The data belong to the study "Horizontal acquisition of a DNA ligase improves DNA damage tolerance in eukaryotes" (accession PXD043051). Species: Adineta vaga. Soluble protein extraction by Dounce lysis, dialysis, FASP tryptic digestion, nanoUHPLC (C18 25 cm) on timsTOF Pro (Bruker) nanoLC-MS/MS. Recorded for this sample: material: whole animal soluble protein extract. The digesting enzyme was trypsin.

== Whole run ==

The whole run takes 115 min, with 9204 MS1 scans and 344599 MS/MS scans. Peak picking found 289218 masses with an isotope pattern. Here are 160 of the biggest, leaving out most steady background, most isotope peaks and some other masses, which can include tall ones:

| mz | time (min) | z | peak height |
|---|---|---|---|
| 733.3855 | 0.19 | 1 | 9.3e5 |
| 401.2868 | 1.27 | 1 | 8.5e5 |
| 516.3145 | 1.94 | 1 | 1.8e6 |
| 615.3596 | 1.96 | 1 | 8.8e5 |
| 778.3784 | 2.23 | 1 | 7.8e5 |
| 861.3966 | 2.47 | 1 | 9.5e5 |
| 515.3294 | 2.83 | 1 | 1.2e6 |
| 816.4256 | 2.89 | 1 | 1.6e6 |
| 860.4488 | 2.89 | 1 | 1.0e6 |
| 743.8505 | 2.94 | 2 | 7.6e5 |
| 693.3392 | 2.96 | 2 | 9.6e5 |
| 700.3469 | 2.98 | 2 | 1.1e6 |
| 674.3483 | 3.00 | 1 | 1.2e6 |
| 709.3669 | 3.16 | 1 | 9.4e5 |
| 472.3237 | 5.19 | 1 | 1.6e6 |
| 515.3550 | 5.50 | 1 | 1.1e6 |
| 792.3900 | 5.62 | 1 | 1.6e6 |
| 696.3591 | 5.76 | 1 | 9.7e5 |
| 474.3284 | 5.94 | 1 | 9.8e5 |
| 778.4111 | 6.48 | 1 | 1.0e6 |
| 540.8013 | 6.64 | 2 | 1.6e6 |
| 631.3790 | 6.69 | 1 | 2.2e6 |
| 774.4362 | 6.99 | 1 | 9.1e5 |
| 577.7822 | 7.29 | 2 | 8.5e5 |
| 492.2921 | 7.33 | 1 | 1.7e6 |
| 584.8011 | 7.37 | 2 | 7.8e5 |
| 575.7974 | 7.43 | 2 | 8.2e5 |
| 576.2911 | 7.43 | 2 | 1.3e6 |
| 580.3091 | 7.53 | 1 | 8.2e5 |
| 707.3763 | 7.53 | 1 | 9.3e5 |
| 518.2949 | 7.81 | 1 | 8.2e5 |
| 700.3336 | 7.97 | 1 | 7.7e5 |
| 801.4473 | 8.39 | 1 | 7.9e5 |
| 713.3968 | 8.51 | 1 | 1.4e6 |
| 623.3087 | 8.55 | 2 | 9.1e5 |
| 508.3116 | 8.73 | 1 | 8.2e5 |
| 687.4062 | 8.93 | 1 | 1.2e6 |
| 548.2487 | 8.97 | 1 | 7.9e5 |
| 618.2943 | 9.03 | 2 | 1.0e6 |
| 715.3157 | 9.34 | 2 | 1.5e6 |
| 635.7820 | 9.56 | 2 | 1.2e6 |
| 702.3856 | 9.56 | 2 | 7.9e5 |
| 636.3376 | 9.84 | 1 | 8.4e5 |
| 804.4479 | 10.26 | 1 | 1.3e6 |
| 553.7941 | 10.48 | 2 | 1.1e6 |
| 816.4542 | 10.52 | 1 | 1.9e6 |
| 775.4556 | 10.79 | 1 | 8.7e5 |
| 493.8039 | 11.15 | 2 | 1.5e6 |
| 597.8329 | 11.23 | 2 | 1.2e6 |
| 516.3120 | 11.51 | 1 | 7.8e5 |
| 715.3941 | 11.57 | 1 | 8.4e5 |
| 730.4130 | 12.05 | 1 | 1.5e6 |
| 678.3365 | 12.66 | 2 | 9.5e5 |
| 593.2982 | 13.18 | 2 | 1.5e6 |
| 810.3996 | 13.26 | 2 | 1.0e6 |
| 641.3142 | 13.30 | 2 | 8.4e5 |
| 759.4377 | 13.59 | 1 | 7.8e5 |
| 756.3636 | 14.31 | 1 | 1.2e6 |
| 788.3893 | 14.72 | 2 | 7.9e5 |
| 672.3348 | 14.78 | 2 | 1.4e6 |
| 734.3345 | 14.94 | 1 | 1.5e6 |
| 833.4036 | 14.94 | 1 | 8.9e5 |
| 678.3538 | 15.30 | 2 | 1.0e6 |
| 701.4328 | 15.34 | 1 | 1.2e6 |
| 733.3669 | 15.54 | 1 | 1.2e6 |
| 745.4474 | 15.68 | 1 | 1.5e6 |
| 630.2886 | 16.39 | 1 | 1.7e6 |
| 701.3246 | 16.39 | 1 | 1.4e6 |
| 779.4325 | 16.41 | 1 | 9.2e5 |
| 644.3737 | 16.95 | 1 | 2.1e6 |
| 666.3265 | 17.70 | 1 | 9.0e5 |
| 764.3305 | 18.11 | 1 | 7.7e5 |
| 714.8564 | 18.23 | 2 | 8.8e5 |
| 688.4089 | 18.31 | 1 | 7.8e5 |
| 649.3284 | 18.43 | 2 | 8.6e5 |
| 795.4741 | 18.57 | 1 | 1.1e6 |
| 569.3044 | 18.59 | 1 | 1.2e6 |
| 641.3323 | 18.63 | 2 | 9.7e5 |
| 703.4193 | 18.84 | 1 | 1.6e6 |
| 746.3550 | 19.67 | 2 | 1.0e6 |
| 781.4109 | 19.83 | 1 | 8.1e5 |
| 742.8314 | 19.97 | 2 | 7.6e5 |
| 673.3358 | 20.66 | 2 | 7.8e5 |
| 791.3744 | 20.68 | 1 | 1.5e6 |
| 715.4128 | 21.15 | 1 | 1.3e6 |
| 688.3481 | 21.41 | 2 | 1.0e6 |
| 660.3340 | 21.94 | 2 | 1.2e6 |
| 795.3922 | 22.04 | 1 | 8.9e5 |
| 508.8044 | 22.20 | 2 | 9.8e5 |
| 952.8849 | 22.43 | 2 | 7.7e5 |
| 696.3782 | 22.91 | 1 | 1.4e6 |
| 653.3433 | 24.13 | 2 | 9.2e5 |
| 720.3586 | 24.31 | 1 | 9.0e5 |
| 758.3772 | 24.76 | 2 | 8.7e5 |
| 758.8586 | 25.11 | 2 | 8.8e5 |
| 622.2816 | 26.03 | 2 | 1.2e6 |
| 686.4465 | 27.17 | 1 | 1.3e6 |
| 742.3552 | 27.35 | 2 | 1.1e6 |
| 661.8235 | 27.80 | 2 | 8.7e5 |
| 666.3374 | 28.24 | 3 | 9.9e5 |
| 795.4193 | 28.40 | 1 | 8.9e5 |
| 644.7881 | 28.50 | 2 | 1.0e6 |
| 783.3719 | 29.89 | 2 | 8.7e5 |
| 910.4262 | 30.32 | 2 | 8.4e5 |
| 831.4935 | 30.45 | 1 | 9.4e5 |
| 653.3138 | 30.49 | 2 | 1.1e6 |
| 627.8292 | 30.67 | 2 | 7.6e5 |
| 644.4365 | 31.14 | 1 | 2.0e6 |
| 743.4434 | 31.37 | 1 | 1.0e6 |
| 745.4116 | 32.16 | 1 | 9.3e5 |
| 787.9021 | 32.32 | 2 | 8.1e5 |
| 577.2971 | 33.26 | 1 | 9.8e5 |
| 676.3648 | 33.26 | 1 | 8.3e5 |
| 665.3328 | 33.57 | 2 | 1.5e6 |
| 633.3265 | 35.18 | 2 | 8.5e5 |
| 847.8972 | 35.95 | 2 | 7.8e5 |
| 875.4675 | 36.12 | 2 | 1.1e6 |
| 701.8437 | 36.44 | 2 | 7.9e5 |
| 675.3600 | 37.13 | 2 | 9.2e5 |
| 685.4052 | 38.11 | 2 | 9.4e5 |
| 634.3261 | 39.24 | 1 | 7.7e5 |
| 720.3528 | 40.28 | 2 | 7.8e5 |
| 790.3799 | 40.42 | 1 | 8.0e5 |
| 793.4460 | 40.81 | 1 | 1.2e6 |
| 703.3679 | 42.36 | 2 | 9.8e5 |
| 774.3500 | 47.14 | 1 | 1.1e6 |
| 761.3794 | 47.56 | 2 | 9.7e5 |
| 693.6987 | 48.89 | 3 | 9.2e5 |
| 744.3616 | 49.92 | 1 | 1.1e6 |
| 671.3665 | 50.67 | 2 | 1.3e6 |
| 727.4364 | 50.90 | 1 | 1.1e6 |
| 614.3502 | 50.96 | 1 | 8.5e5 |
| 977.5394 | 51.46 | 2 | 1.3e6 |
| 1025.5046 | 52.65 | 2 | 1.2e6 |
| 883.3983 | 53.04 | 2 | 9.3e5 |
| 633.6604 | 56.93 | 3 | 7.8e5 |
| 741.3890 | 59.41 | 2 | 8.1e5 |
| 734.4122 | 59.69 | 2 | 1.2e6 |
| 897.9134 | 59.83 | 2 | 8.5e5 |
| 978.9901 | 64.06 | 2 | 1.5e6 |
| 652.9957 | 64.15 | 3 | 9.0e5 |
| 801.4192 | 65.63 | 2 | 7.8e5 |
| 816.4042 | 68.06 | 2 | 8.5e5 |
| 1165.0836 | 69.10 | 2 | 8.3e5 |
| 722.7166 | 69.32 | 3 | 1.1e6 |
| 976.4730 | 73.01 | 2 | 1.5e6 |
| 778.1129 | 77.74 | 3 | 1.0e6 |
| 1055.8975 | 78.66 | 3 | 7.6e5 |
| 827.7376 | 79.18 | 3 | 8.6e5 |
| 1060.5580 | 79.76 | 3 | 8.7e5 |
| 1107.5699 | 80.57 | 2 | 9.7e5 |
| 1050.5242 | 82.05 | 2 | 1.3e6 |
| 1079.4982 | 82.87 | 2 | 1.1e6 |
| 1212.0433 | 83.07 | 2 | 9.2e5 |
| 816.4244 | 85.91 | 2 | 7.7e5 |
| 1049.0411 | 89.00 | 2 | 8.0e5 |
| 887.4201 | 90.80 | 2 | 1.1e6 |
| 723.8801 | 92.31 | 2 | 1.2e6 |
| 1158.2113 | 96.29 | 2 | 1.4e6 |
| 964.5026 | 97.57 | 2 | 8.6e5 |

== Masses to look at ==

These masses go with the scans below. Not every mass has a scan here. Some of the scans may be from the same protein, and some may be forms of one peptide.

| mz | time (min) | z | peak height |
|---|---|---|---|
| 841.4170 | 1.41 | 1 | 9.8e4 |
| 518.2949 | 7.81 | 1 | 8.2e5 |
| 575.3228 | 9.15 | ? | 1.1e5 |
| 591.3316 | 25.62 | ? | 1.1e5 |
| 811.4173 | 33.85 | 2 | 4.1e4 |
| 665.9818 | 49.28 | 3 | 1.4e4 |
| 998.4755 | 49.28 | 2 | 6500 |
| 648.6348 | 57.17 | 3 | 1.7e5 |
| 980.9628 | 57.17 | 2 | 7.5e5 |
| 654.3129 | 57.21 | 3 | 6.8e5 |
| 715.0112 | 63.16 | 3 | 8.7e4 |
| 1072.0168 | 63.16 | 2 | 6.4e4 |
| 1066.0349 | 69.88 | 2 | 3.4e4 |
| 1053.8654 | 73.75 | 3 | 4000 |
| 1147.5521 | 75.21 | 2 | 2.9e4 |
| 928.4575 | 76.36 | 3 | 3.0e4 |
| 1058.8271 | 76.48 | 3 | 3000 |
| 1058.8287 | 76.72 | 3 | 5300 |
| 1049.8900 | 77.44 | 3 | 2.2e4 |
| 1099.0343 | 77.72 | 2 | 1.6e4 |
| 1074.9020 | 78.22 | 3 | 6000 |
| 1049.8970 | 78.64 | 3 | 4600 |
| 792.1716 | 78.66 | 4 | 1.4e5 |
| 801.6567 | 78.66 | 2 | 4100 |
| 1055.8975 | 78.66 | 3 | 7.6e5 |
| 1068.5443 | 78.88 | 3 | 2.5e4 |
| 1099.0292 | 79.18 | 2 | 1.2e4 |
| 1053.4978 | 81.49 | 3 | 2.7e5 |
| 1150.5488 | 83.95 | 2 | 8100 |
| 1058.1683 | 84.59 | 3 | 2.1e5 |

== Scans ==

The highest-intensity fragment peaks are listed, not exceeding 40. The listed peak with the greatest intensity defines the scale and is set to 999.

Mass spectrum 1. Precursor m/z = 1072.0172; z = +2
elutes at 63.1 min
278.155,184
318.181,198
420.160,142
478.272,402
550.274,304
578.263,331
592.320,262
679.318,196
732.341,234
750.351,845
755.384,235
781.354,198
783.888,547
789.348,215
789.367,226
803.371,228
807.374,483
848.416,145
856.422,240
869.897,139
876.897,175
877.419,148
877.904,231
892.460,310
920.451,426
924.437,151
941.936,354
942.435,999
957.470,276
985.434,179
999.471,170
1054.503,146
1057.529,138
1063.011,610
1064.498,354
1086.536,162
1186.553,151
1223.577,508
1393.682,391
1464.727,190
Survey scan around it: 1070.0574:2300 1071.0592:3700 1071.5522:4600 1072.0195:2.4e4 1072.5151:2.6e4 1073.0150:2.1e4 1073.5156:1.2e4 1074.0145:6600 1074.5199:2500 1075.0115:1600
Labelled peaks: y2 = 278.16; b3 = 318.18; y4 = 478.27; a5 = 550.27; b5 = 578.26; y5 = 592.32; b6 = 679.32; b7-H2O = 732.34; b7 = 750.35; y6 = 755.38; b8-H2O = 789.37; b8 = 807.37; y7 = 856.42; b16++ = 876.90; a9 = 892.46; b9 = 920.45; b17-H2O++ = 924.44; y17++ = 941.94; y8 = 957.47; b10 = 1057.53; p-H2O++ = 1063.01; b11 = 1186.55; y10 = 1223.58; y12 = 1393.68; y13 = 1464.73
Hits:
  FLGMETAGIHETTYNSIMK, 99%

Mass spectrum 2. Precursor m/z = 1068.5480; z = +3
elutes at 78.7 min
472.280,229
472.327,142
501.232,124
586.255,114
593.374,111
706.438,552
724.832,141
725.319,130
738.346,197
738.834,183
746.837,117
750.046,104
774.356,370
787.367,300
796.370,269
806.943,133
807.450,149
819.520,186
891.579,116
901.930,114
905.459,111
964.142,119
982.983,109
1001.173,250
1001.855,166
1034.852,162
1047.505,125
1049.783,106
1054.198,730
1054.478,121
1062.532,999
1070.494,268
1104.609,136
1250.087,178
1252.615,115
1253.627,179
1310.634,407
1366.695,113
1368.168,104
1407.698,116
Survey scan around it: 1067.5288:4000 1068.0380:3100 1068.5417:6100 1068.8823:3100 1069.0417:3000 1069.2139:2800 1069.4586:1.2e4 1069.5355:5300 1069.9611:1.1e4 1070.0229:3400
Labelled peaks: b5 = 472.28; y4 = 472.33; y6 = 706.44; b15++ = 746.84; b16-H2O++ = 787.37; b16++ = 796.37; y14++ = 806.94; y14++ 13C = 807.45; y7 = 819.52; b19++ = 982.98; y28+++ = 1001.17; b20++ = 1047.51; p-H2O+++ = 1062.53; y23++ = 1252.62; y25++ = 1366.70; y26-NH3++ = 1407.70
Hits:
  TTGIVLDSGDGVTHTVPIYEGYALPHAILR with a potassium ion in place of a proton (+37.956 Da) (unlocalised), 40%

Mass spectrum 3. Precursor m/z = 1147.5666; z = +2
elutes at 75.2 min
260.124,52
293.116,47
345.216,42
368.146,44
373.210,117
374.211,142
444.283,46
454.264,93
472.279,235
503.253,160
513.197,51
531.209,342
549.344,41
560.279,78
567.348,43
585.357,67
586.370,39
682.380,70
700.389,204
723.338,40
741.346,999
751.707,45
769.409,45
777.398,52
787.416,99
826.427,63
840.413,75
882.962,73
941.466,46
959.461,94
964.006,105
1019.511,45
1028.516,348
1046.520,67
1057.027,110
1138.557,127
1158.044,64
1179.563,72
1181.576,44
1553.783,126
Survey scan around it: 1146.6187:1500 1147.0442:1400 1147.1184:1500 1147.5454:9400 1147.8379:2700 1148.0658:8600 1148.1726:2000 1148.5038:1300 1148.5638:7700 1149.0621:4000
Labelled peaks: b3 = 260.12; int(YE) = 293.12; a4 = 345.22; y3 = 368.15; b4 = 373.21; int(PIY) = 374.21; a5 = 444.28; b5-H2O = 454.26; b5 = 472.28; int(PIYE) = 503.25; y4-H2O = 513.20; y4 = 531.21; b6-H2O = 567.35; b6 = 585.36; b7-H2O = 682.38; b7 = 700.39; y6-H2O = 723.34; y6 = 741.35; b8-H2O = 769.41; b16++ = 777.40; b8 = 787.42; b9-H2O = 826.43; y7 = 840.41; y8 = 941.47; b10 = 959.46; b19++ = 964.01; b20-H2O++ = 1019.51; b20++ = 1028.52; y20++ = 1046.52; b21++ = 1057.03; p-H2O++ = 1138.56; y10 = 1179.56; b16 = 1553.78
Hits:
  TTGIVLDSGDGVTHTVPIYEGY, 99%

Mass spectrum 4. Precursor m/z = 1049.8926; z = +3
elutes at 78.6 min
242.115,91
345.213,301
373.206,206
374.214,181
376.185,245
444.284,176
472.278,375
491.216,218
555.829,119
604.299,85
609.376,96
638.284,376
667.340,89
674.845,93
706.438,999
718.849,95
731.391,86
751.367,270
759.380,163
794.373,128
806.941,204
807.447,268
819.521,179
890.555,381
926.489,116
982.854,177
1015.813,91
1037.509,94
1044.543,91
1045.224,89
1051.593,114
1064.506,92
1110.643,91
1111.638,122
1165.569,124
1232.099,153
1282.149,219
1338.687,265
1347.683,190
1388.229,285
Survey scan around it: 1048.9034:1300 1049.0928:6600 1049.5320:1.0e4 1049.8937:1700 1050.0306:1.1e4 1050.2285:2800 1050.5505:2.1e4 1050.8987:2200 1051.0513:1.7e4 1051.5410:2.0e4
Labelled peaks: b3-H2O = 242.12; y6-NH3++ = 345.21; b4 = 373.21; a5 = 444.28; b5 = 472.28; y10++ = 555.83; y5 = 609.38; y6 = 706.44; b15++ = 718.85; b16-H2O++ = 759.38; y14++ = 806.94; y14++ 13C = 807.45; y7 = 819.52; y8 = 890.56; y10 = 1110.64; y10 13C = 1111.64; y24++ = 1282.15; b26++ = 1338.69; y26++ = 1388.23
Hits:
  TTGIVLDSGDGVT(-h2o)HTVPIYEGYALPHAILR, 10%
  TTGIVLDSGDGVTHT(-h2o)VPIYEGYALPHAILR, 10%
  TTGIVLDS(-h2o)GDGVTHTVPIYEGYALPHAILR, 5%
  TTGIVLD(-h2o)SGDGVTHTVPIYEGYALPHAILR, 5%
The doubt is over which residue is modified.

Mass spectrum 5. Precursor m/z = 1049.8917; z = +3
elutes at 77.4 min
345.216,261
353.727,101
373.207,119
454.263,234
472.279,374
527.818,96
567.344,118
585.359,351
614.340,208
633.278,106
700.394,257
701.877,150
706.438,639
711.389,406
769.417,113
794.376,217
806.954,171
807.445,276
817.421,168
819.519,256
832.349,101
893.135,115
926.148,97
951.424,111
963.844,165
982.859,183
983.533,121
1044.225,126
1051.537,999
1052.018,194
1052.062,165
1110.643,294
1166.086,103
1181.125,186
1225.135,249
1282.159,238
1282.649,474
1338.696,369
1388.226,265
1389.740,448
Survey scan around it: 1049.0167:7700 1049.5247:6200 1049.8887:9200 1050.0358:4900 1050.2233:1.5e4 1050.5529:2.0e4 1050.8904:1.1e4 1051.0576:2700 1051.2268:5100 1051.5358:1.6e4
Labelled peaks: a4 = 345.22; y6++ = 353.73; b4 = 373.21; b5-H2O = 454.26; b5 = 472.28; b6-H2O = 567.34; b6 = 585.36; b7 = 700.39; y12++ = 701.88; y6 = 706.44; b8-H2O = 769.42; y14++ = 806.95; y7 = 819.52; p-NH3+++ = 1044.23; y10 = 1110.64; y22++ = 1181.13; y24++ = 1282.16; y25++ = 1338.70; y26++ = 1388.23
Hits:
  TTGIVLDSGDGVTHT(-h2o)VPIYEGYALPHAILR, 15%
  TTGIVLDSGDGVT(-h2o)HTVPIYEGYALPHAILR, 15%
  TTGIVLDSGD(-h2o)GVTHTVPIYEGYALPHAILR, 10%
The doubt is over which residue is modified.

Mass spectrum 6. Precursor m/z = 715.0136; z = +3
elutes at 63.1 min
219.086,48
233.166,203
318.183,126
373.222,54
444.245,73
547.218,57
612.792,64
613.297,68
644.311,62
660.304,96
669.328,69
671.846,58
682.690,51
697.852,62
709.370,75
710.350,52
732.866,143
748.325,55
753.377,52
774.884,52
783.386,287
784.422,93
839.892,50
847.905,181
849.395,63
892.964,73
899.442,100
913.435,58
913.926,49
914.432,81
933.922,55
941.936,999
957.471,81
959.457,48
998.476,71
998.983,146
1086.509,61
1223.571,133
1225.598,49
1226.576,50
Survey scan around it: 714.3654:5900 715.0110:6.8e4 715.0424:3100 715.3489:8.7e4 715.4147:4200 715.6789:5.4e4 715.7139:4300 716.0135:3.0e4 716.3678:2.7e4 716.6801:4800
The same neutral mass as scan 1, in a different charge state and at about the same time. The peaks in common include scan 1's b3, y8, y10 and y17++.
Labelled peaks: a2 = 233.17; b3 = 318.18; b12++ = 644.31; y13++ = 732.87; y14-NH3++ = 774.88; y14++ = 783.39; y15++ = 847.91; y16++ = 913.44; y17++ = 941.94; y8 = 957.47; y18++ = 998.48; y18++ 13C = 998.98; y9 = 1086.51; y10 = 1223.57
Hits:
  FLGMETAGIHETTYNSIMK, 99%

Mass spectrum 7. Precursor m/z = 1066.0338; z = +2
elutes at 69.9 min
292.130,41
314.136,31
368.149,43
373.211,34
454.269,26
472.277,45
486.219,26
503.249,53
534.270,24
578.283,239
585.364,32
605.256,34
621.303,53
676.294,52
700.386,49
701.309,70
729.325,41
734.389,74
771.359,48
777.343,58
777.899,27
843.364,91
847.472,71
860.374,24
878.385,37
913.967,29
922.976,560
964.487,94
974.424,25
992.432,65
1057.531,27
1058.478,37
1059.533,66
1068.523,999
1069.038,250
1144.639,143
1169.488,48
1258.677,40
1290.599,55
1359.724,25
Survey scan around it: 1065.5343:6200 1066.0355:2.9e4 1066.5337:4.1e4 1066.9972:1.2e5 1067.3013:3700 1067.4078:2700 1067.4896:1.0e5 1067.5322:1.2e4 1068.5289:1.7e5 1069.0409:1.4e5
Compared with scan 3, the neutral mass is about 163.07 Da lighter. Recurring here: scan 3's b4, b5, b6 and b7. Moved by the same mass: scan 3's y4 to 368.15 (y3 here), y6 to 578.28 (y5 here).
Labelled peaks: y3 = 368.15; b4 = 373.21; b5-H2O = 454.27; b5 = 472.28; y5 = 578.28; b6 = 585.36; b7 = 700.39; p-NH3++ = 1057.53
Hits:
  TTGIVLDSGDGVTHTVPIYEG, 90%

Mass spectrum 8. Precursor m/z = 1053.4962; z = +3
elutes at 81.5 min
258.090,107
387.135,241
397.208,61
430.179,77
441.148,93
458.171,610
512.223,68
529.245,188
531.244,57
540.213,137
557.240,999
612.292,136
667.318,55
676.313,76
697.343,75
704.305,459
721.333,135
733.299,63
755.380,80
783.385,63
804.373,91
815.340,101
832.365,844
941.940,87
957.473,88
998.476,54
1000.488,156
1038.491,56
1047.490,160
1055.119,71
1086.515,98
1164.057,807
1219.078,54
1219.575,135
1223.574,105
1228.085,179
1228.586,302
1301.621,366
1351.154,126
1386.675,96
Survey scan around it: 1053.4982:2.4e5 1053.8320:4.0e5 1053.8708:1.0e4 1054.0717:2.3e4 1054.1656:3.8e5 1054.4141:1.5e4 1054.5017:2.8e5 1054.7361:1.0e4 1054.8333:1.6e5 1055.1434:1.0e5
Relative to scan 1, this peptide measures about 1015.45 Da heavier. Recurring here: scan 1's y6, y8, y10 and y17++.
Labelled peaks: b2 = 258.09; b3 = 387.14; int(PEAV) = 397.21; a4 = 430.18; b4 = 458.17; a5 = 529.25; b5 = 557.24; y10++ = 612.29; a6 = 676.31; y12++ = 697.34; b6 = 704.31; y6 = 755.38; y14++ = 783.39; a7 = 804.37; b7-NH3 = 815.34; b7 = 832.37; y17++ = 941.94; y8 = 957.47; y18++ = 998.48; p-H2O+++ = 1047.49; y9 = 1086.52; y21++ = 1164.06; y22-H2O++ = 1219.08; y22-NH3++ = 1219.58; y10 = 1223.57; y22++ = 1228.09; y22++ 13C = 1228.59; y23++ = 1301.62; y24++ = 1351.15; y25++ = 1386.68
Hits:
  C(cam)PEAVFQPSFLGMETAGIHETTYNSIMK, 99%

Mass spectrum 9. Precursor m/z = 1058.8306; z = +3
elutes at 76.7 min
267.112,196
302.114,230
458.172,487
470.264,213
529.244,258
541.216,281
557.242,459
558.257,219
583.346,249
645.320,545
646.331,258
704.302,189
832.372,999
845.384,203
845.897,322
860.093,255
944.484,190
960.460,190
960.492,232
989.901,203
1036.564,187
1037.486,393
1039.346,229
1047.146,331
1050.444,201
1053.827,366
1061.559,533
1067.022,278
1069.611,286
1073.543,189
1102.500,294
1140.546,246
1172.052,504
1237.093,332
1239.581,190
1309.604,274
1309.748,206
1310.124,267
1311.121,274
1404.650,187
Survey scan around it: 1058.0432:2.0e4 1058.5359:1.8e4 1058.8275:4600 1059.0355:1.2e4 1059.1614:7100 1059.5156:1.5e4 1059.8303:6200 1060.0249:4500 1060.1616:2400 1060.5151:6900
Compared with scan 8, the neutral mass is about 16.00 Da heavier. The peaks in common include scan 8's b4, b5, b6 and b7. Shifted by that mass, divided by the ion's charge: scan 8's y9 to 1102.50, y10 to 1239.58, y21++ to 1172.05, y23++ to 1309.60.
Labelled peaks: b4 = 458.17; a5 = 529.24; b5 = 557.24; b6 = 704.30; b7 = 832.37; p-CH4SO+++ = 1037.49; y9 = 1102.50; y21++ = 1172.05; y10 = 1239.58; y23++ = 1309.60
Hits:
  C(cam)PEAVFQPSFLGMETAGIHETTYNSIM(ox)K, 60%

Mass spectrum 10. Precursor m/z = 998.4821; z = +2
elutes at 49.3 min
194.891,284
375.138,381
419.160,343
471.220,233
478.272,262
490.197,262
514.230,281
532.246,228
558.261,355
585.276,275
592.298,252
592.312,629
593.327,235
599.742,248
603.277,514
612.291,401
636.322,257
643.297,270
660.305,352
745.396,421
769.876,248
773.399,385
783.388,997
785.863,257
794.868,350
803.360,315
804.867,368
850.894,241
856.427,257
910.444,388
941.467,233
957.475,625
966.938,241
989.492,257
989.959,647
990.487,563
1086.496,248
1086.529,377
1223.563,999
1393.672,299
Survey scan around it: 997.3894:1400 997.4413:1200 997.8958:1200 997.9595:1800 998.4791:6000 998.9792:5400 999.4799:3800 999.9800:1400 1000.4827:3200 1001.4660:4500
Against scan 6, this peptide measures about 147.07 Da lighter. Shared peaks include that scan's y8, y9, y10 and y14++.
Labelled peaks: int(GMET) = 419.16; y4 = 478.27; b5-H2O = 514.23; b5 = 532.25; b6-H2O = 585.28; y5 = 592.31; b6 = 603.28; y10++ = 612.29; b7 = 660.31; a8 = 745.40; b8 = 773.40; y14++ = 783.39; b15++ = 803.36; b16-H2O++ = 850.89; y7 = 856.43; b9 = 910.44; y8 = 957.48; p-H2O++ = 989.49; p-NH3++ = 989.96; y9 = 1086.53; y10 = 1223.56; y12 = 1393.67
Hits:
  LGMETAGIHETTYNSIMK, 99%

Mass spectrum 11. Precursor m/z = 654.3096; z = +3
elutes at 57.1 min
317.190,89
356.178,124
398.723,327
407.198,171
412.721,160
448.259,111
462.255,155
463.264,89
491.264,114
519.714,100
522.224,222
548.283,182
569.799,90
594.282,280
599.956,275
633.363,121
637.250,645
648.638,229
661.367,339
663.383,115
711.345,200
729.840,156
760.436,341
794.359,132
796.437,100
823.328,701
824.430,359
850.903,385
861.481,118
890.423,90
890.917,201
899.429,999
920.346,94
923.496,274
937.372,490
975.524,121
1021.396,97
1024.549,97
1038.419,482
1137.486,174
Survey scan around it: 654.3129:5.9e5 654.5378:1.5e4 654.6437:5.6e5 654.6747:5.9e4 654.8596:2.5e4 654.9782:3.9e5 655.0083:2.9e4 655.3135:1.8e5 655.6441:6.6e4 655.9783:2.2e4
Labelled peaks: y3 = 407.20; y4 = 522.22; y15+++ = 599.96; p-NH3+++ = 648.64; b12-H2O++ = 711.35; y12++ = 729.84; y13++ = 794.36; y14++ = 850.90; y15-H2O++ = 890.42; y15-NH3++ = 890.92; y15++ = 899.43
Hits:
  YPIEHGLVTNWEDMEK, 90%

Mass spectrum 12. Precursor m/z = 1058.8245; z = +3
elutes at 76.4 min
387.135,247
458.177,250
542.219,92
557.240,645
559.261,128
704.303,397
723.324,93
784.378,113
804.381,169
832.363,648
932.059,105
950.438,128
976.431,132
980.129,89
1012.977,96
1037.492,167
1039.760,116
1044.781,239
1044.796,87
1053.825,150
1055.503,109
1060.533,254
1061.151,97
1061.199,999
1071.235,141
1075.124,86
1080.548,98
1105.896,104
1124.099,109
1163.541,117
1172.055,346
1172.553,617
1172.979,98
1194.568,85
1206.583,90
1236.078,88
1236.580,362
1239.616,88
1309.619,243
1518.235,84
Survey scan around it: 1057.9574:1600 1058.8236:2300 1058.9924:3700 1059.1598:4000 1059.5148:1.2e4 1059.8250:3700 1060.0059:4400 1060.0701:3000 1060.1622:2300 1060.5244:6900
Labelled peaks: b3 = 387.14; b4 = 458.18; b5 = 557.24; b6 = 704.30; b7 = 832.36; p-CH4SO+++ = 1037.49; b10 = 1163.54; y21++ = 1172.06; y21++ 13C = 1172.55; y22++ = 1236.08; y23++ = 1309.62
Hits:
  C(cam)PEAVFQPSFLGM(ox)ETAGIHETTYNSIMK, 35%
  C(cam)PEAVFQPSFLGMETAGIHETTYNSIM(ox)K, 20%
The doubt is over which residue is modified.

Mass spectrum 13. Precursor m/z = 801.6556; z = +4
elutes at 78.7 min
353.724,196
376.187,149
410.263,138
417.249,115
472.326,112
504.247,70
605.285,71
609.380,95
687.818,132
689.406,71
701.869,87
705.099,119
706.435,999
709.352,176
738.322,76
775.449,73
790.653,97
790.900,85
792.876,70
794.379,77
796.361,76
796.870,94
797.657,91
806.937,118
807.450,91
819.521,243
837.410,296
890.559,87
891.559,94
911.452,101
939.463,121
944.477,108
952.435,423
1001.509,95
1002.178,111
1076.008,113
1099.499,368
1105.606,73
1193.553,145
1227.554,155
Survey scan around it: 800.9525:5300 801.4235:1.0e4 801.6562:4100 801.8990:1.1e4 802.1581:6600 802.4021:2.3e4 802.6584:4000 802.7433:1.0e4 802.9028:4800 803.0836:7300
Labelled peaks: y6++ = 353.72; y7++ = 410.26; y4 = 472.33; y5 = 609.38; y6-NH3 = 689.41; y12++ = 701.87; y6 = 706.44; b7 = 738.32; b16++ = 796.36; y14++ = 806.94; y7 = 819.52; y8 = 890.56; y8 13C = 891.56; b26+++ = 911.45; y26+++ = 944.48; b21++ = 1076.01
Hits:
  TTGIVLDSGDGVTHTVPIYEGYALPHAILR with a calcium ion in place of two protons (+37.947 Da); the site is not settled, 40%

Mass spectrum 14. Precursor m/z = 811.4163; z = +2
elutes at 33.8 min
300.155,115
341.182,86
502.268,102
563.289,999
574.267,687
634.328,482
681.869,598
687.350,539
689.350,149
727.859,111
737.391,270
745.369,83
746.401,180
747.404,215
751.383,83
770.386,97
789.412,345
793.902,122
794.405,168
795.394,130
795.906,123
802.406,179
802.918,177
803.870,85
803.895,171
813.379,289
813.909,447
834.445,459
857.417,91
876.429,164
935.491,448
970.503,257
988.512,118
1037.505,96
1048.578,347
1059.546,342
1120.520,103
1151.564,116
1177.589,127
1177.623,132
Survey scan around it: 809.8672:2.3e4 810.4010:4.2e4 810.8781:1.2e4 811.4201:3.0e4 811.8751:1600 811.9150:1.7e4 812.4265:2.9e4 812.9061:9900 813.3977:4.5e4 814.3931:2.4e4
Labelled peaks: y5 = 563.29; b4 = 574.27; y6 = 634.33; y12++ = 681.87; b5 = 687.35; y13-NH3++ = 737.39; y7 = 747.40; b6-H2O = 770.39; p-H2O++ = 802.41; p-NH3++ = 802.92; y8 = 834.45; b7-H2O = 857.42; y9 = 935.49; b8-H2O = 970.50; b8 = 988.51; y10 = 1048.58; b9 = 1059.55; y11 = 1177.62
Hits:
  MQK(cam)EITSLAPSTMK, 75%

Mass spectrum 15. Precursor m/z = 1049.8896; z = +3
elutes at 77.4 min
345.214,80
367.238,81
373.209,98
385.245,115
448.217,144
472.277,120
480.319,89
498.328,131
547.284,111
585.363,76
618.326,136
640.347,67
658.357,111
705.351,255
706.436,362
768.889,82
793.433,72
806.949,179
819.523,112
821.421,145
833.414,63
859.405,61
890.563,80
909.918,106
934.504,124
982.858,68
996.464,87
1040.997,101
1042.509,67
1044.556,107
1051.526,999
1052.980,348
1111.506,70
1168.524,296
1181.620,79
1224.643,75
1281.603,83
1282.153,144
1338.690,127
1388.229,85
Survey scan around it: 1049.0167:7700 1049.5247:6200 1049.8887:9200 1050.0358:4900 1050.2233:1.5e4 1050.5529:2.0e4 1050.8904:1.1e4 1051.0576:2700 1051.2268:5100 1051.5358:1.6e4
Labelled peaks: y6-NH3++ = 345.21; b4 = 373.21; b5 = 472.28; b6 = 585.36; y6 = 706.44; y14++ = 806.95; y7 = 819.52; y8 = 890.56; y23++ = 1224.64; y24++ = 1282.15; y26++ = 1388.23
Hits:
  TTGIVLDSGDGVTHT(-h2o)VPIYEGYALPHAILR, 10%
  TTGIVLDSGDGVT(-h2o)HTVPIYEGYALPHAILR, 10%
  TTGIVLDS(-h2o)GDGVTHTVPIYEGYALPHAILR, 10%
  TTGIVLDSGD(-h2o)GVTHTVPIYEGYALPHAILR, 5%
The doubt is over which residue is modified.

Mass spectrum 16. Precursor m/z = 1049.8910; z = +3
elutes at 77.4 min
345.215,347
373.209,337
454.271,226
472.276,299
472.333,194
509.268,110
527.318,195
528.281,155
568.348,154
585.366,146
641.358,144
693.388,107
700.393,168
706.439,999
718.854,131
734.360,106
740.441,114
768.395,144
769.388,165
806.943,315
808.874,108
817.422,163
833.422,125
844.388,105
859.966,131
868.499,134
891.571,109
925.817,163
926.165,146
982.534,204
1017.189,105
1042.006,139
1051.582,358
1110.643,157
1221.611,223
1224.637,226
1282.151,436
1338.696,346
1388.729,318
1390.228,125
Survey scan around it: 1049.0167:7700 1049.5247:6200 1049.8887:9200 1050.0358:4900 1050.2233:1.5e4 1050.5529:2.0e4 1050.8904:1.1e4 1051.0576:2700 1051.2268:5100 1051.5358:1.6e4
Labelled peaks: a4 = 345.22; b4 = 373.21; b5-H2O = 454.27; b5 = 472.28; y4 = 472.33; y9++ = 527.32; b6 = 585.37; b7 = 700.39; y6 = 706.44; b15++ = 718.85; b16++ = 768.40; y14++ = 806.94; y10 = 1110.64; b24++ = 1221.61; y23++ = 1224.64; y24++ = 1282.15; y25++ = 1338.70
Hits:
  TTGIVLDSGDGVTHT(-h2o)VPIYEGYALPHAILR, 10%
  TTGIVLDSGDGVT(-h2o)HTVPIYEGYALPHAILR, 10%
  TTGIVLDS(-h2o)GDGVTHTVPIYEGYALPHAILR, 10%
  TTGIVLDSGD(-h2o)GVTHTVPIYEGYALPHAILR, 5%
The doubt is over which residue is modified.

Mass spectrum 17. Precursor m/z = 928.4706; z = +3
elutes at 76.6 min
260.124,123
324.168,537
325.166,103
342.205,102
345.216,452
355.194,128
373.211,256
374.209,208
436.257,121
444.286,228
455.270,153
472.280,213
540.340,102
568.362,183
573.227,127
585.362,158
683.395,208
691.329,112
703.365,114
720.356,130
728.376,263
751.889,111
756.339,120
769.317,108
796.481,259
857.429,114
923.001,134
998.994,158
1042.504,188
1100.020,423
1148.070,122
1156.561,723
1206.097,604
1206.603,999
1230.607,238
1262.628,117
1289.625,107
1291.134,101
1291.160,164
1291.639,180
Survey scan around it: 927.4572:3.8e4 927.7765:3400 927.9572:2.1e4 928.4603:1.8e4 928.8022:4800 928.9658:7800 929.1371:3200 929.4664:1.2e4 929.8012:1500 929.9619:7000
Against scan 3, the neutral mass is about 489.27 Da heavier. Shared peaks include scan 3's b3, b4, b5 and b6. Moved by the same mass, divided by the ion's charge: that scan's y3 to 857.43 (y8 here), y6 to 1230.61 (y11 here), y20++ to 1291.16 (y25++ here).
Labelled peaks: b3 = 260.12; y3 = 324.17; a4 = 345.22; b4-H2O = 355.19; b4 = 373.21; int(PIY) = 374.21; b5 = 472.28; b6 = 585.36; y7 = 728.38; y8 = 857.43; y19++ = 998.99; y20++ = 1042.50; y21++ = 1100.02; y22++ = 1156.56; y23++ = 1206.10; y23++ 13C = 1206.60; y11 = 1230.61; y24++ = 1262.63; y25++ = 1291.16
Hits:
  TTGIVLDSGDGVTHTVPIYEGYALPHA, 90%

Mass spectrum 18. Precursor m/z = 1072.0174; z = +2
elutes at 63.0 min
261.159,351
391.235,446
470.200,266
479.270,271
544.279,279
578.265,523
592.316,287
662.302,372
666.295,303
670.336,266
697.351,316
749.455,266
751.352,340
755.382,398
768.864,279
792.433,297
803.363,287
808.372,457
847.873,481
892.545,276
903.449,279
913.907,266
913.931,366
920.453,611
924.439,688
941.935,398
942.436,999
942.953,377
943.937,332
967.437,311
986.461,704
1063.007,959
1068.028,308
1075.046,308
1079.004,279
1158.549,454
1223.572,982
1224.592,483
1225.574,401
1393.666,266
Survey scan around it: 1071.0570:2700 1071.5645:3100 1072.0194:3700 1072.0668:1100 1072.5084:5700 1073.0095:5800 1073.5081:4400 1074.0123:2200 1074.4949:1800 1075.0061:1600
Same precursor as scan 1 and at about the same time. Shared peaks include that scan's b5, b9, y5, y6, y10, y12 and y17++.
Labelled peaks: b2 = 261.16; y3 = 391.24; b5 = 578.27; y5 = 592.32; y12++ = 697.35; y6 = 755.38; b9 = 920.45; b17-H2O++ = 924.44; y17++ = 941.94; p-H2O++ = 1063.01; y10 = 1223.57; y12 = 1393.67
Hits:
  FLGMETAGIHETTYNSIMK, 90%

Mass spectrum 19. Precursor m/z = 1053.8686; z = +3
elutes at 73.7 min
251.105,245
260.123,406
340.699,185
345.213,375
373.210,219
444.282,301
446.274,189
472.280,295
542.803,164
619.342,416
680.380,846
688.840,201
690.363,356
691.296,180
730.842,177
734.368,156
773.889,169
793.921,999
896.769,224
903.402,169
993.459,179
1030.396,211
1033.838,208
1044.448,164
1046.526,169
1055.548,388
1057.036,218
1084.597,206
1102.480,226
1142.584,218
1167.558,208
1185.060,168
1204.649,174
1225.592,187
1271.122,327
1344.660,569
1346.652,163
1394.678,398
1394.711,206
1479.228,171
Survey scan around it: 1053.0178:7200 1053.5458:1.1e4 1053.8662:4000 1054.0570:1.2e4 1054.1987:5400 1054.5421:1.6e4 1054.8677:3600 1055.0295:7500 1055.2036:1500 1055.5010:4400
Labelled peaks: b3 = 260.12; y6++ = 340.70; a4 = 345.21; b4 = 373.21; a5 = 444.28; y4 = 446.27; b5 = 472.28; y10++ = 542.80; b6 = 619.34; y6 = 680.38; y12++ = 688.84; b7 = 734.37; y14++ = 793.92; b10 = 993.46; y19++ = 1055.55; y10 = 1084.60; y24++ = 1271.12; y25++ = 1344.66; y28++ = 1479.23
Hits:
  TTGIVFDSGDGVSHTVPIYEGYALPHAISR, 90%

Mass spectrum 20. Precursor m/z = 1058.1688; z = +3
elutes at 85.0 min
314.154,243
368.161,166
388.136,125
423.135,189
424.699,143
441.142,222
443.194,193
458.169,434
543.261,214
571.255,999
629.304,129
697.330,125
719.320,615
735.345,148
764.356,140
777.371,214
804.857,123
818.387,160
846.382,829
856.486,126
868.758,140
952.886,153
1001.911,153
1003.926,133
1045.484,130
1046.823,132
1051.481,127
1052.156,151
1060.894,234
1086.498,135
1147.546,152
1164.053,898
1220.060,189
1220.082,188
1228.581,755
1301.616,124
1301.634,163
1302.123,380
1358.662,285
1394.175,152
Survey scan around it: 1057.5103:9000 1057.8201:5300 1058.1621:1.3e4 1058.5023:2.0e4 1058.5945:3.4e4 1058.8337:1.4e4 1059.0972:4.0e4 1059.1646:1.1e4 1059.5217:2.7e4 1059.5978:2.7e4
Labelled peaks: b4 = 458.17; a5 = 543.26; b5 = 571.26; y12++ = 697.33; a7 = 818.39; b7 = 846.38; p-H2O+++ = 1052.16; y9 = 1086.50; y21++ = 1164.05; y23++ = 1301.62
Hits:
  C(cam)PEALFQPSFLGMETAGIHETTYNSIMK, 60%

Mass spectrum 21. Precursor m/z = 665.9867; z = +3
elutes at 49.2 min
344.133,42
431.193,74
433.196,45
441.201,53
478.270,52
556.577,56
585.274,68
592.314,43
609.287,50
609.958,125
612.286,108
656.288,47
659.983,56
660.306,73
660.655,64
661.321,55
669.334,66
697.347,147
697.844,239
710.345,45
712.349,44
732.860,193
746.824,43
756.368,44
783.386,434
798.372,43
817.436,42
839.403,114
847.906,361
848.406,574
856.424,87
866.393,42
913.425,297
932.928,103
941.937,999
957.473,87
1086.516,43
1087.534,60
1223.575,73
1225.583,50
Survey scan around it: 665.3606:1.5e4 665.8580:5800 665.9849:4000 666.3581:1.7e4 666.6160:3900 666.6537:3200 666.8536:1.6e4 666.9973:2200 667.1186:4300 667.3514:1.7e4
The same neutral mass as scan 10, in a different charge state and at about the same time. The peaks in common include scan 10's y4, y5, y7, y8, y9, y10, y10++ and y14++.
Labelled peaks: b4 = 431.19; y4 = 478.27; b6-H2O = 585.27; y5 = 592.31; y16+++ = 609.29; y10++ = 612.29; p-H2O+++ = 659.98; b7 = 660.31; y12++ = 697.35; y12++ 13C = 697.84; y13++ = 732.86; y14++ = 783.39; y7-NH3 = 839.40; y15++ = 847.91; y15++ 13C = 848.41; y7 = 856.42; y16++ = 913.43; y17-H2O++ = 932.93; y17++ = 941.94; y8 = 957.47; y9 = 1086.52; y10 = 1223.58
Hits:
  LGMETAGIHETTYNSIMK, 99%

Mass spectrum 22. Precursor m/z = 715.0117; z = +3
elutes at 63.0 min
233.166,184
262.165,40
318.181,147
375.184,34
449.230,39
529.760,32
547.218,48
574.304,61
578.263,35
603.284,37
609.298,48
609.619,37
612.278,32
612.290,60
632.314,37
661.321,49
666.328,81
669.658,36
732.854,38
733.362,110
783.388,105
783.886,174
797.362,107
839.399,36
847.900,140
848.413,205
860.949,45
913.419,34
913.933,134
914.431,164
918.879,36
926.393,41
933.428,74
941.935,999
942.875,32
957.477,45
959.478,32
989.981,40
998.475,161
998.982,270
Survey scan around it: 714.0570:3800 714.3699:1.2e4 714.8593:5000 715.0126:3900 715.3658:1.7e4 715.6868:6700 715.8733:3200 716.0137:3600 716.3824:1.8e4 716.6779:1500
Same precursor as scan 6 and at about the same time. The peaks in common include scan 6's b3, y8, y13++, y14++, y15++, y16++, y17++ and y18++.
Labelled peaks: a2 = 233.17; b3 = 318.18; b4 = 449.23; y5-H2O = 574.30; b5 = 578.26; y10-H2O++ = 603.28; y10++ = 612.29; y13++ = 732.85; y14++ = 783.39; y14++ 13C = 783.89; y7-NH3 = 839.40; y15++ = 847.90; y16++ = 913.42; b17++ = 933.43; y17++ = 941.94; y8 = 957.48; y18-NH3++ = 989.98; y18++ = 998.48; y18++ 13C = 998.98
Hits:
  FLGMETAGIHETTYNSIMK, 99%

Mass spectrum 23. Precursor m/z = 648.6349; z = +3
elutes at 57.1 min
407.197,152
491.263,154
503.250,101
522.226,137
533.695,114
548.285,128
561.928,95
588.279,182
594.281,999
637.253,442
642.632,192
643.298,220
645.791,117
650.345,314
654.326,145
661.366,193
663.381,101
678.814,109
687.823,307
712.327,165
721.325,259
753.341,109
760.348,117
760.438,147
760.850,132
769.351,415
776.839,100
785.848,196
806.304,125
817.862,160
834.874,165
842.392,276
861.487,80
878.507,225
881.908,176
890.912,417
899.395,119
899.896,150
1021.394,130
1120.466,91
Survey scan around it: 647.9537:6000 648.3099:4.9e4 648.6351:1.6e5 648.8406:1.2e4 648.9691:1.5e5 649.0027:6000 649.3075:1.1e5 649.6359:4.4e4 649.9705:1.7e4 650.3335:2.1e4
Against scan 11, this peptide measures about 17.02 Da lighter. Recurring here: scan 11's y3 and y4. Shifted by that mass, divided by the ion's charge: that scan's y12++ to 721.33, y13++ to 785.85, y14++ to 842.39, y15++ to 890.91, y15+++ to 594.28.
Labelled peaks: y3 = 407.20; b4 = 503.25; y4 = 522.23; y14+++ = 561.93; y15+++ = 594.28; p-H2O+++ = 642.63; y12-H2O++ = 712.33; y12++ = 721.33; b13-H2O++ = 760.35; b13-H2O++ 13C = 760.85; b13++ = 769.35; y13-H2O++ = 776.84; y13++ = 785.85; b14++ = 834.87; y14++ = 842.39; y15-H2O++ = 881.91; y15++ = 890.91; b15++ = 899.40; b15++ 13C = 899.90
Hits:
  YPIEHGLVTN(-nh3)WEDMEK, 65%

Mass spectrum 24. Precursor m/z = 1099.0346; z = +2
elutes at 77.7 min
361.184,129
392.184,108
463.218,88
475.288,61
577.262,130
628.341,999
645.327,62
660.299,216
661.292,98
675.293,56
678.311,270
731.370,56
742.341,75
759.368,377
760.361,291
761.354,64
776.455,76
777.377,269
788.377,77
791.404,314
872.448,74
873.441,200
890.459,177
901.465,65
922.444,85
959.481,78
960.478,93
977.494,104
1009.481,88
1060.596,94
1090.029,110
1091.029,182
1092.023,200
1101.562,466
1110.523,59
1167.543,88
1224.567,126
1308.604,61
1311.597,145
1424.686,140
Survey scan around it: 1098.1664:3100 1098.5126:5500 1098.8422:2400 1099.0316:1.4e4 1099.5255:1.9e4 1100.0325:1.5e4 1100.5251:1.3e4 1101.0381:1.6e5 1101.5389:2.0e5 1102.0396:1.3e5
Labelled peaks: y3 = 361.18; b3 = 392.18; b4 = 463.22; b5 = 577.26; y6 = 628.34; b6-H2O = 660.30; b6 = 678.31; b7-H2O = 759.37; b7 = 777.38; y7 = 791.40; b8-H2O = 872.45; b8-NH3 = 873.44; b8 = 890.46; y8 = 922.44; b9-H2O = 959.48; b9-H2O 13C = 960.48; b9 = 977.49; p-H2O++ = 1090.03
Hits:
  DLYANTVLSGGT(-h2o)TMYPGIADR, 45%
  DLYANTVLSGGTT(-h2o)MYPGIADR, 45%
The doubt is over which residue is modified.

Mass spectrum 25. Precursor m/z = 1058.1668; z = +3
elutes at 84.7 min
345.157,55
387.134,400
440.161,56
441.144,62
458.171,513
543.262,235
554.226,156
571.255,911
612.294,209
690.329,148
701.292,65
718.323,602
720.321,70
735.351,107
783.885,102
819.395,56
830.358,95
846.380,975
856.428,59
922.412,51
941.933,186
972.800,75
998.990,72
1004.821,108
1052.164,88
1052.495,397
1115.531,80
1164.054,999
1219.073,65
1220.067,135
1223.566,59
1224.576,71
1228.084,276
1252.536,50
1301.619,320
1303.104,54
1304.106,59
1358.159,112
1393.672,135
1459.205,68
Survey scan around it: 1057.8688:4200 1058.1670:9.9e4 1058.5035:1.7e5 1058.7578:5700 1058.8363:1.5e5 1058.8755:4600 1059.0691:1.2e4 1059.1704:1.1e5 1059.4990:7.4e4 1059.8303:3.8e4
Against scan 18, the neutral mass is about 1029.46 Da heavier. The peaks in common include scan 18's y10, y12 and y17++.
Labelled peaks: b3 = 387.13; b4-H2O = 440.16; b4 = 458.17; a5 = 543.26; b5 = 571.26; y10++ = 612.29; a6 = 690.33; b6 = 718.32; b7 = 846.38; y7 = 856.43; y17++ = 941.93; y27+++ = 1004.82; p-H2O+++ = 1052.16; p-NH3+++ = 1052.50; y20++ = 1115.53; y21++ = 1164.05; y22-H2O++ = 1219.07; y10 = 1223.57; y10 13C = 1224.58; y22++ = 1228.08; y23++ = 1301.62; y24++ = 1358.16; y12 = 1393.67
Hits:
  C(cam)PEALFQPSFLGMETAGIHETTYNSIMK, 90%

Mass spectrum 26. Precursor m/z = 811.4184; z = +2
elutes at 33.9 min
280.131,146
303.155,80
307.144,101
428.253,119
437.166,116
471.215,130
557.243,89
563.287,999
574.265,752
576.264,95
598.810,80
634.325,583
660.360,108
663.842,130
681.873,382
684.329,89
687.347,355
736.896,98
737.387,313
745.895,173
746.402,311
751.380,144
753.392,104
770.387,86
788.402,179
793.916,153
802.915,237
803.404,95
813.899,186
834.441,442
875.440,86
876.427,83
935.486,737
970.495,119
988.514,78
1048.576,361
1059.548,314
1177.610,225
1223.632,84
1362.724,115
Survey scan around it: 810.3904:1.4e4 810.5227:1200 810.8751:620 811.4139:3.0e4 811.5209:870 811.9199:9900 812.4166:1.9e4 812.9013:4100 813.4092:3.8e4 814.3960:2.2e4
Labelled peaks: int(K(cam)EI) = 428.25; b4-NH3 = 557.24; y5 = 563.29; b4 = 574.27; y6 = 634.33; b12-H2O++ = 663.84; y12++ = 681.87; b5 = 687.35; y13-H2O++ = 736.90; y13-NH3++ = 737.39; y13++ = 745.90; y13++ 13C = 746.40; b6-H2O = 770.39; b6 = 788.40; p-NH3++ = 802.92; y8 = 834.44; b7 = 875.44; y9 = 935.49; b8-H2O = 970.50; b8 = 988.51; y10 = 1048.58; b9 = 1059.55; y11 = 1177.61; y12 = 1362.72
Hits:
  MQK(cam)EITSLAPSTMK, 75%

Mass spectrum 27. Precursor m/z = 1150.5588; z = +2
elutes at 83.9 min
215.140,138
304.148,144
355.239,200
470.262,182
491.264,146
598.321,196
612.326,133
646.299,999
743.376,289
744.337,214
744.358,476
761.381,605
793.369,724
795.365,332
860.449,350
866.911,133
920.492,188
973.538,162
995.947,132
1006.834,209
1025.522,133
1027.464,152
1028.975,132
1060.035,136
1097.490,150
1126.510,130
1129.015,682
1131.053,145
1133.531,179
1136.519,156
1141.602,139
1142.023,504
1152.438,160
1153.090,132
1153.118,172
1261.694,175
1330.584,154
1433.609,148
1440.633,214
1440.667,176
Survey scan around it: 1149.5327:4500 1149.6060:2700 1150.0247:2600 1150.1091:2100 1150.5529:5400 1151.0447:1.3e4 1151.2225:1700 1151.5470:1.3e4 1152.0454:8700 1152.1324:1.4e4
Labelled peaks: a2 = 215.14; y6 = 646.30; b6-H2O = 743.38; b6-NH3 = 744.36; b6 = 761.38; y7 = 793.37; b7 = 860.45; b8 = 973.54; y10 = 1126.51; y14 = 1440.67
Hits:
  ELYQNIVLSGGTTMFPGMADR, 90%

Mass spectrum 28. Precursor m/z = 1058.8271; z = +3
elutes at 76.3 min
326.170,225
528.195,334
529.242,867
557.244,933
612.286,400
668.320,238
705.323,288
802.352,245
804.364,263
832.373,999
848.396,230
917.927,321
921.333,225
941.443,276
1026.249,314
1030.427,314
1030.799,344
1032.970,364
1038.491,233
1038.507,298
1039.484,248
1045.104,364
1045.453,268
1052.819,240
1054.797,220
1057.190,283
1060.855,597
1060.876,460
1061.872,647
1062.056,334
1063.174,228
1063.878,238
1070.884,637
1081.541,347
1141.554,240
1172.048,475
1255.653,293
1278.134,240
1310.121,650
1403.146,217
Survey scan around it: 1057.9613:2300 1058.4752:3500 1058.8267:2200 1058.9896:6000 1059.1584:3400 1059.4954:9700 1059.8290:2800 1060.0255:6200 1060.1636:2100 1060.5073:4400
Relative to scan 8, the neutral mass is about 15.99 Da heavier. The peaks in common include that scan's b5, b7 and y10++. Shifted by that mass, divided by the ion's charge: that scan's y21++ to 1172.05.
Labelled peaks: a5 = 529.24; b5 = 557.24; y10++ = 612.29; b7 = 832.37; p-H2O+++ = 1052.82; y21++ = 1172.05
Hits:
  C(cam)PEAVFQPSFLGM(ox)ETAGIHETTYNSIMK, 50%
  C(cam)PEAVFQPSFLGMETAGIHETTYNSIM(ox)K, 10%
The doubt is over which residue is modified.

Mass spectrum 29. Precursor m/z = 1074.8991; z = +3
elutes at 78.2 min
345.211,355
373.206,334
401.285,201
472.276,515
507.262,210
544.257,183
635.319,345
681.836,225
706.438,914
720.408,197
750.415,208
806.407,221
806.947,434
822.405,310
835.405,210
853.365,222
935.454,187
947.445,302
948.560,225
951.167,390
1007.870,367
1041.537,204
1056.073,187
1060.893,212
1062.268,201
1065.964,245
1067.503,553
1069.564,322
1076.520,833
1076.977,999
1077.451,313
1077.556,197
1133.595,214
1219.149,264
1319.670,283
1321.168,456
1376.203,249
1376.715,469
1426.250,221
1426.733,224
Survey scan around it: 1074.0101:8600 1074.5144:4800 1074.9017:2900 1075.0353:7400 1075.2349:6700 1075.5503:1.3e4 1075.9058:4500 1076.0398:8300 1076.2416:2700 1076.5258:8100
Labelled peaks: y6-NH3++ = 345.21; b4 = 373.21; y3 = 401.29; b5 = 472.28; y6 = 706.44; y14++ = 806.95; b21-H2O++ = 1076.52; y24++ = 1319.67; b26++ = 1376.20; b26++ 13C = 1376.72
Hits:
  TTGIVLDSGDGVTH(cam)TVPIYEGYALPHAILR, 25%
  TTGIVLD(cam)SGDGVTHTVPIYEGYALPHAILR, 5%
  TTGIVLDSGD(cam)GVTHTVPIYEGYALPHAILR, 5%
The doubt is over which residue is modified.

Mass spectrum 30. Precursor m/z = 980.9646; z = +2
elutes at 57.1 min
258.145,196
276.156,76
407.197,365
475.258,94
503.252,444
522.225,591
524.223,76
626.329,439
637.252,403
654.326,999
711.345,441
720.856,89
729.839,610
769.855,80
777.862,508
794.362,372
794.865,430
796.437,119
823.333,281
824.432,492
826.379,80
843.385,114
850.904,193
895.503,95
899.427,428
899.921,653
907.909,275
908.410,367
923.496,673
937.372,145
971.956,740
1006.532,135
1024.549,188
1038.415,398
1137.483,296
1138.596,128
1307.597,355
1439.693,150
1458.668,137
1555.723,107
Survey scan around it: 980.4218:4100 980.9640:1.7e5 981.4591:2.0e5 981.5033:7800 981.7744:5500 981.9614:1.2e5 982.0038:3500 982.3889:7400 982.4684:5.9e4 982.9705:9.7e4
Same neutral mass as scan 11, at another charge and at about the same time. Shared peaks include that scan's y3, y4, y12++, y13++, y14++ and y15++.
Labelled peaks: y2-H2O = 258.15; y2 = 276.16; y3 = 407.20; a4 = 475.26; b4 = 503.25; y4 = 522.23; b12-H2O++ = 711.35; y12++ = 729.84; b13++ = 777.86; y13++ = 794.36; y13++ 13C = 794.87; b14++ = 843.39; y14++ = 850.90; y15++ = 899.43; y15++ 13C = 899.92; b15++ = 907.91; b15++ 13C = 908.41; p-H2O++ = 971.96; b12 = 1439.69; y12 = 1458.67
Hits:
  YPIEHGLVTNWEDMEK, 99%

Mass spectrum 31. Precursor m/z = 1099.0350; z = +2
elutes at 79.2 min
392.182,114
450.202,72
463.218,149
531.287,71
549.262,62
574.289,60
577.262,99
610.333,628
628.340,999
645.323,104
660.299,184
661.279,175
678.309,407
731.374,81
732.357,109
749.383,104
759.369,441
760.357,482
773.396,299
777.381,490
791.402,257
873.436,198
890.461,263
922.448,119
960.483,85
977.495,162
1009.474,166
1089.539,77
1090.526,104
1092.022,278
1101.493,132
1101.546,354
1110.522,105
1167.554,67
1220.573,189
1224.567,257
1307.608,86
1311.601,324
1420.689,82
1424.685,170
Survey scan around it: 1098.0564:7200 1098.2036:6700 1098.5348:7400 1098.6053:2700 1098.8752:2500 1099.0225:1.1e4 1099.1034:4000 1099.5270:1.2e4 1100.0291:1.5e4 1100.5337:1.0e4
Labelled peaks: b3 = 392.18; b4 = 463.22; y5 = 531.29; b5 = 577.26; y6-H2O = 610.33; y6 = 628.34; b6-H2O = 660.30; b6-NH3 = 661.28; b6 = 678.31; a7 = 749.38; b7-H2O = 759.37; b7-NH3 = 760.36; y7-H2O = 773.40; b7 = 777.38; y7 = 791.40; b8-NH3 = 873.44; b8 = 890.46; y8 = 922.45; b9 = 977.50; p-NH3++ = 1090.53; y12 = 1220.57; y13 = 1307.61; y14 = 1420.69
Hits:
  DLYANTVLSGGTT(-h2o)MYPGIADR, 45%
  DLYANTVLSGGT(-h2o)TMYPGIADR, 45%
The doubt is over which residue is modified.

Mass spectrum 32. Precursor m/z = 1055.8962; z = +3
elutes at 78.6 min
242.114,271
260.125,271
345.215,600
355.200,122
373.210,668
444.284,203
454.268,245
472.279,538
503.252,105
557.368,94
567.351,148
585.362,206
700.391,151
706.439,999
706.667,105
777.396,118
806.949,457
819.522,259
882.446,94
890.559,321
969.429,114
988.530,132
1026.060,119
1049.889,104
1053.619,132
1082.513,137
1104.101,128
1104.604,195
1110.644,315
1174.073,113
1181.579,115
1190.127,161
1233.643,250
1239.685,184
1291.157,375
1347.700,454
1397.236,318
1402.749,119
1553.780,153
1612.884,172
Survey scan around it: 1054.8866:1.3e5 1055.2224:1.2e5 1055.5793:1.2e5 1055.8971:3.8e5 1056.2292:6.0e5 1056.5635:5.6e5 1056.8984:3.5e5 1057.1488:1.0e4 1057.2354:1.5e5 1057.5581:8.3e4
Compared with scan 17, this peptide measures about 382.28 Da heavier. Shared peaks include scan 17's b3, b4, b5 and b6. Moved by the same mass, divided by the ion's charge: that scan's y3 to 706.44 (y6 here), y7 to 1110.64 (y10 here), y8 to 1239.69 (y11 here), y11 to 1612.88 (y14 here), y19++ to 1190.13 (y22++ here).
Labelled peaks: b3-H2O = 242.11; b3 = 260.13; a4 = 345.22; b4-H2O = 355.20; b4 = 373.21; a5 = 444.28; b5-H2O = 454.27; b5 = 472.28; int(PIYE) = 503.25; a6 = 557.37; b6-H2O = 567.35; b6 = 585.36; b7 = 700.39; y6 = 706.44; b16++ = 777.40; y14++ = 806.95; y7 = 819.52; y8 = 890.56; y28+++ = 988.53; y18++ = 1026.06; p-H2O+++ = 1049.89; y9 = 1053.62; y20++ = 1104.10; y20++ 13C = 1104.60; y10 = 1110.64; b23++ = 1174.07; y22++ = 1190.13; y23++ = 1233.64; y11 = 1239.69; y24++ = 1291.16; y26++ = 1397.24; y12 = 1402.75; b16 = 1553.78; y14 = 1612.88
Hits:
  TTGIVLDSGDGVTHTVPIYEGYALPHAILR, 99%

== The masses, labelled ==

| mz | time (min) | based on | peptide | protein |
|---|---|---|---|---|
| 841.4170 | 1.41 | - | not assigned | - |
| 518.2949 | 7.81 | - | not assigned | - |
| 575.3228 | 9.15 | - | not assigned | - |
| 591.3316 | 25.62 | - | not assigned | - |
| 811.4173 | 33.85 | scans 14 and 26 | MQK(cam)EITSLAPSTMK (uncertain) | a variant or close relative of Actin (A0A814A413), if the peptide is right |
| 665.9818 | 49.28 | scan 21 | LGMETAGIHETTYNSIMK | a variant or close relative of Actin (A0A814A413) |
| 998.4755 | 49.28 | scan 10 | LGMETAGIHETTYNSIMK | a variant or close relative of Actin (A0A814A413) |
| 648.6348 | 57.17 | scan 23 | YPIEHGLVTN(-nh3)WEDMEK (uncertain) | a variant or close relative of Actin (A0A814A413), if the peptide is right |
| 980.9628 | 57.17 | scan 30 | YPIEHGLVTNWEDMEK | a variant or close relative of Actin (A0A814A413) |
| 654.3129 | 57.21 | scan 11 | YPIEHGLVTNWEDMEK | a variant or close relative of Actin (A0A814A413) |
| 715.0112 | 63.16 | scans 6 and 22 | FLGMETAGIHETTYNSIMK | a variant or close relative of Actin (A0A814A413) |
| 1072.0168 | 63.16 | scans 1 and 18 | FLGMETAGIHETTYNSIMK | a variant or close relative of Actin (A0A814A413) |
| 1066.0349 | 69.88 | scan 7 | TTGIVLDSGDGVTHTVPIYEG | a variant or close relative of Actin (A0A814A413) |
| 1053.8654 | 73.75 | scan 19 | TTGIVFDSGDGVSHTVPIYEGYALPHAISR | a variant or close relative of Actin (A0A814A413) |
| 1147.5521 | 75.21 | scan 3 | TTGIVLDSGDGVTHTVPIYEGY | a variant or close relative of Actin (A0A814A413) |
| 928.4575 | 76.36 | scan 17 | TTGIVLDSGDGVTHTVPIYEGYALPHA | a variant or close relative of Actin (A0A814A413) |
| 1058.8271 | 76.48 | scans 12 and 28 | C(cam)PEAVFQPSFLGM(ox)ETAGIHETTYNSIMK (uncertain) | a variant or close relative of Actin (A0A814A413), if the peptide is right |
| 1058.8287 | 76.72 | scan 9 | C(cam)PEAVFQPSFLGMETAGIHETTYNSIM(ox)K (uncertain) | a variant or close relative of Actin (A0A814A413), if the peptide is right |
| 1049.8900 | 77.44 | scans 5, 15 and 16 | TTGIVLDSGDGVTHT(-h2o)VPIYEGYALPHAILR (only a guess) | a variant or close relative of Actin (A0A814A413), if the peptide is right |
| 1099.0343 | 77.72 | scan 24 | DLYANTVLSGGT(-h2o)TMYPGIADR (site uncertain) | a variant or close relative of Actin (A0A814A413) |
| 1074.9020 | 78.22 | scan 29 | TTGIVLDSGDGVTH(cam)TVPIYEGYALPHAILR (only a guess) | a variant or close relative of Actin (A0A814A413), if the peptide is right |
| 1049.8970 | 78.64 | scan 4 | TTGIVLDSGDGVT(-h2o)HTVPIYEGYALPHAILR (only a guess) | a variant or close relative of Actin (A0A814A413), if the peptide is right |
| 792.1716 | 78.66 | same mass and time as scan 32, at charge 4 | TTGIVLDSGDGVTHTVPIYEGYALPHAILR | a variant or close relative of Actin (A0A814A413) |
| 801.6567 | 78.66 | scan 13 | TTGIVLDSGDGVTHTVPIYEGYALPHAILR and a calcium ion in place of two protons (+37.947 Da), position not fixed by the fragments (only a guess) | a variant or close relative of Actin (A0A814A413), if the peptide is right |
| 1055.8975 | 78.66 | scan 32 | TTGIVLDSGDGVTHTVPIYEGYALPHAILR | a variant or close relative of Actin (A0A814A413) |
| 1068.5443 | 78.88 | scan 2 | TTGIVLDSGDGVTHTVPIYEGYALPHAILR + a potassium ion in place of a proton (+37.956 Da) (site open) (only a guess) | a variant or close relative of Actin (A0A814A413), if the peptide is right |
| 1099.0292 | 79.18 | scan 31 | DLYANTVLSGGTT(-h2o)MYPGIADR (site uncertain) | a variant or close relative of Actin (A0A814A413) |
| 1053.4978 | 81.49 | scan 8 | C(cam)PEAVFQPSFLGMETAGIHETTYNSIMK | a variant or close relative of Actin (A0A814A413) |
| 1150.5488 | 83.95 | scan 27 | ELYQNIVLSGGTTMFPGMADR | a variant or close relative of Actin (A0A814A413) |
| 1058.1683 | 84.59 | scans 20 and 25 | C(cam)PEALFQPSFLGMETAGIHETTYNSIMK | a variant or close relative of Actin (A0A814A413) |

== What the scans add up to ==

- Scans 1, 3, 6, 7, 8, 10, 11, 17, 18, 19, 21, 22, 24, 25, 27, 30, 31 and 32: 12 peptides of Actin (EDS130_LOCUS10977, A0A814A413, Adineta ricciae) or of its close relatives. Scans 2, 4, 5, 9, 12, 13, 14, 15, 16, 20, 23, 26, 28 and 29 may belong here too.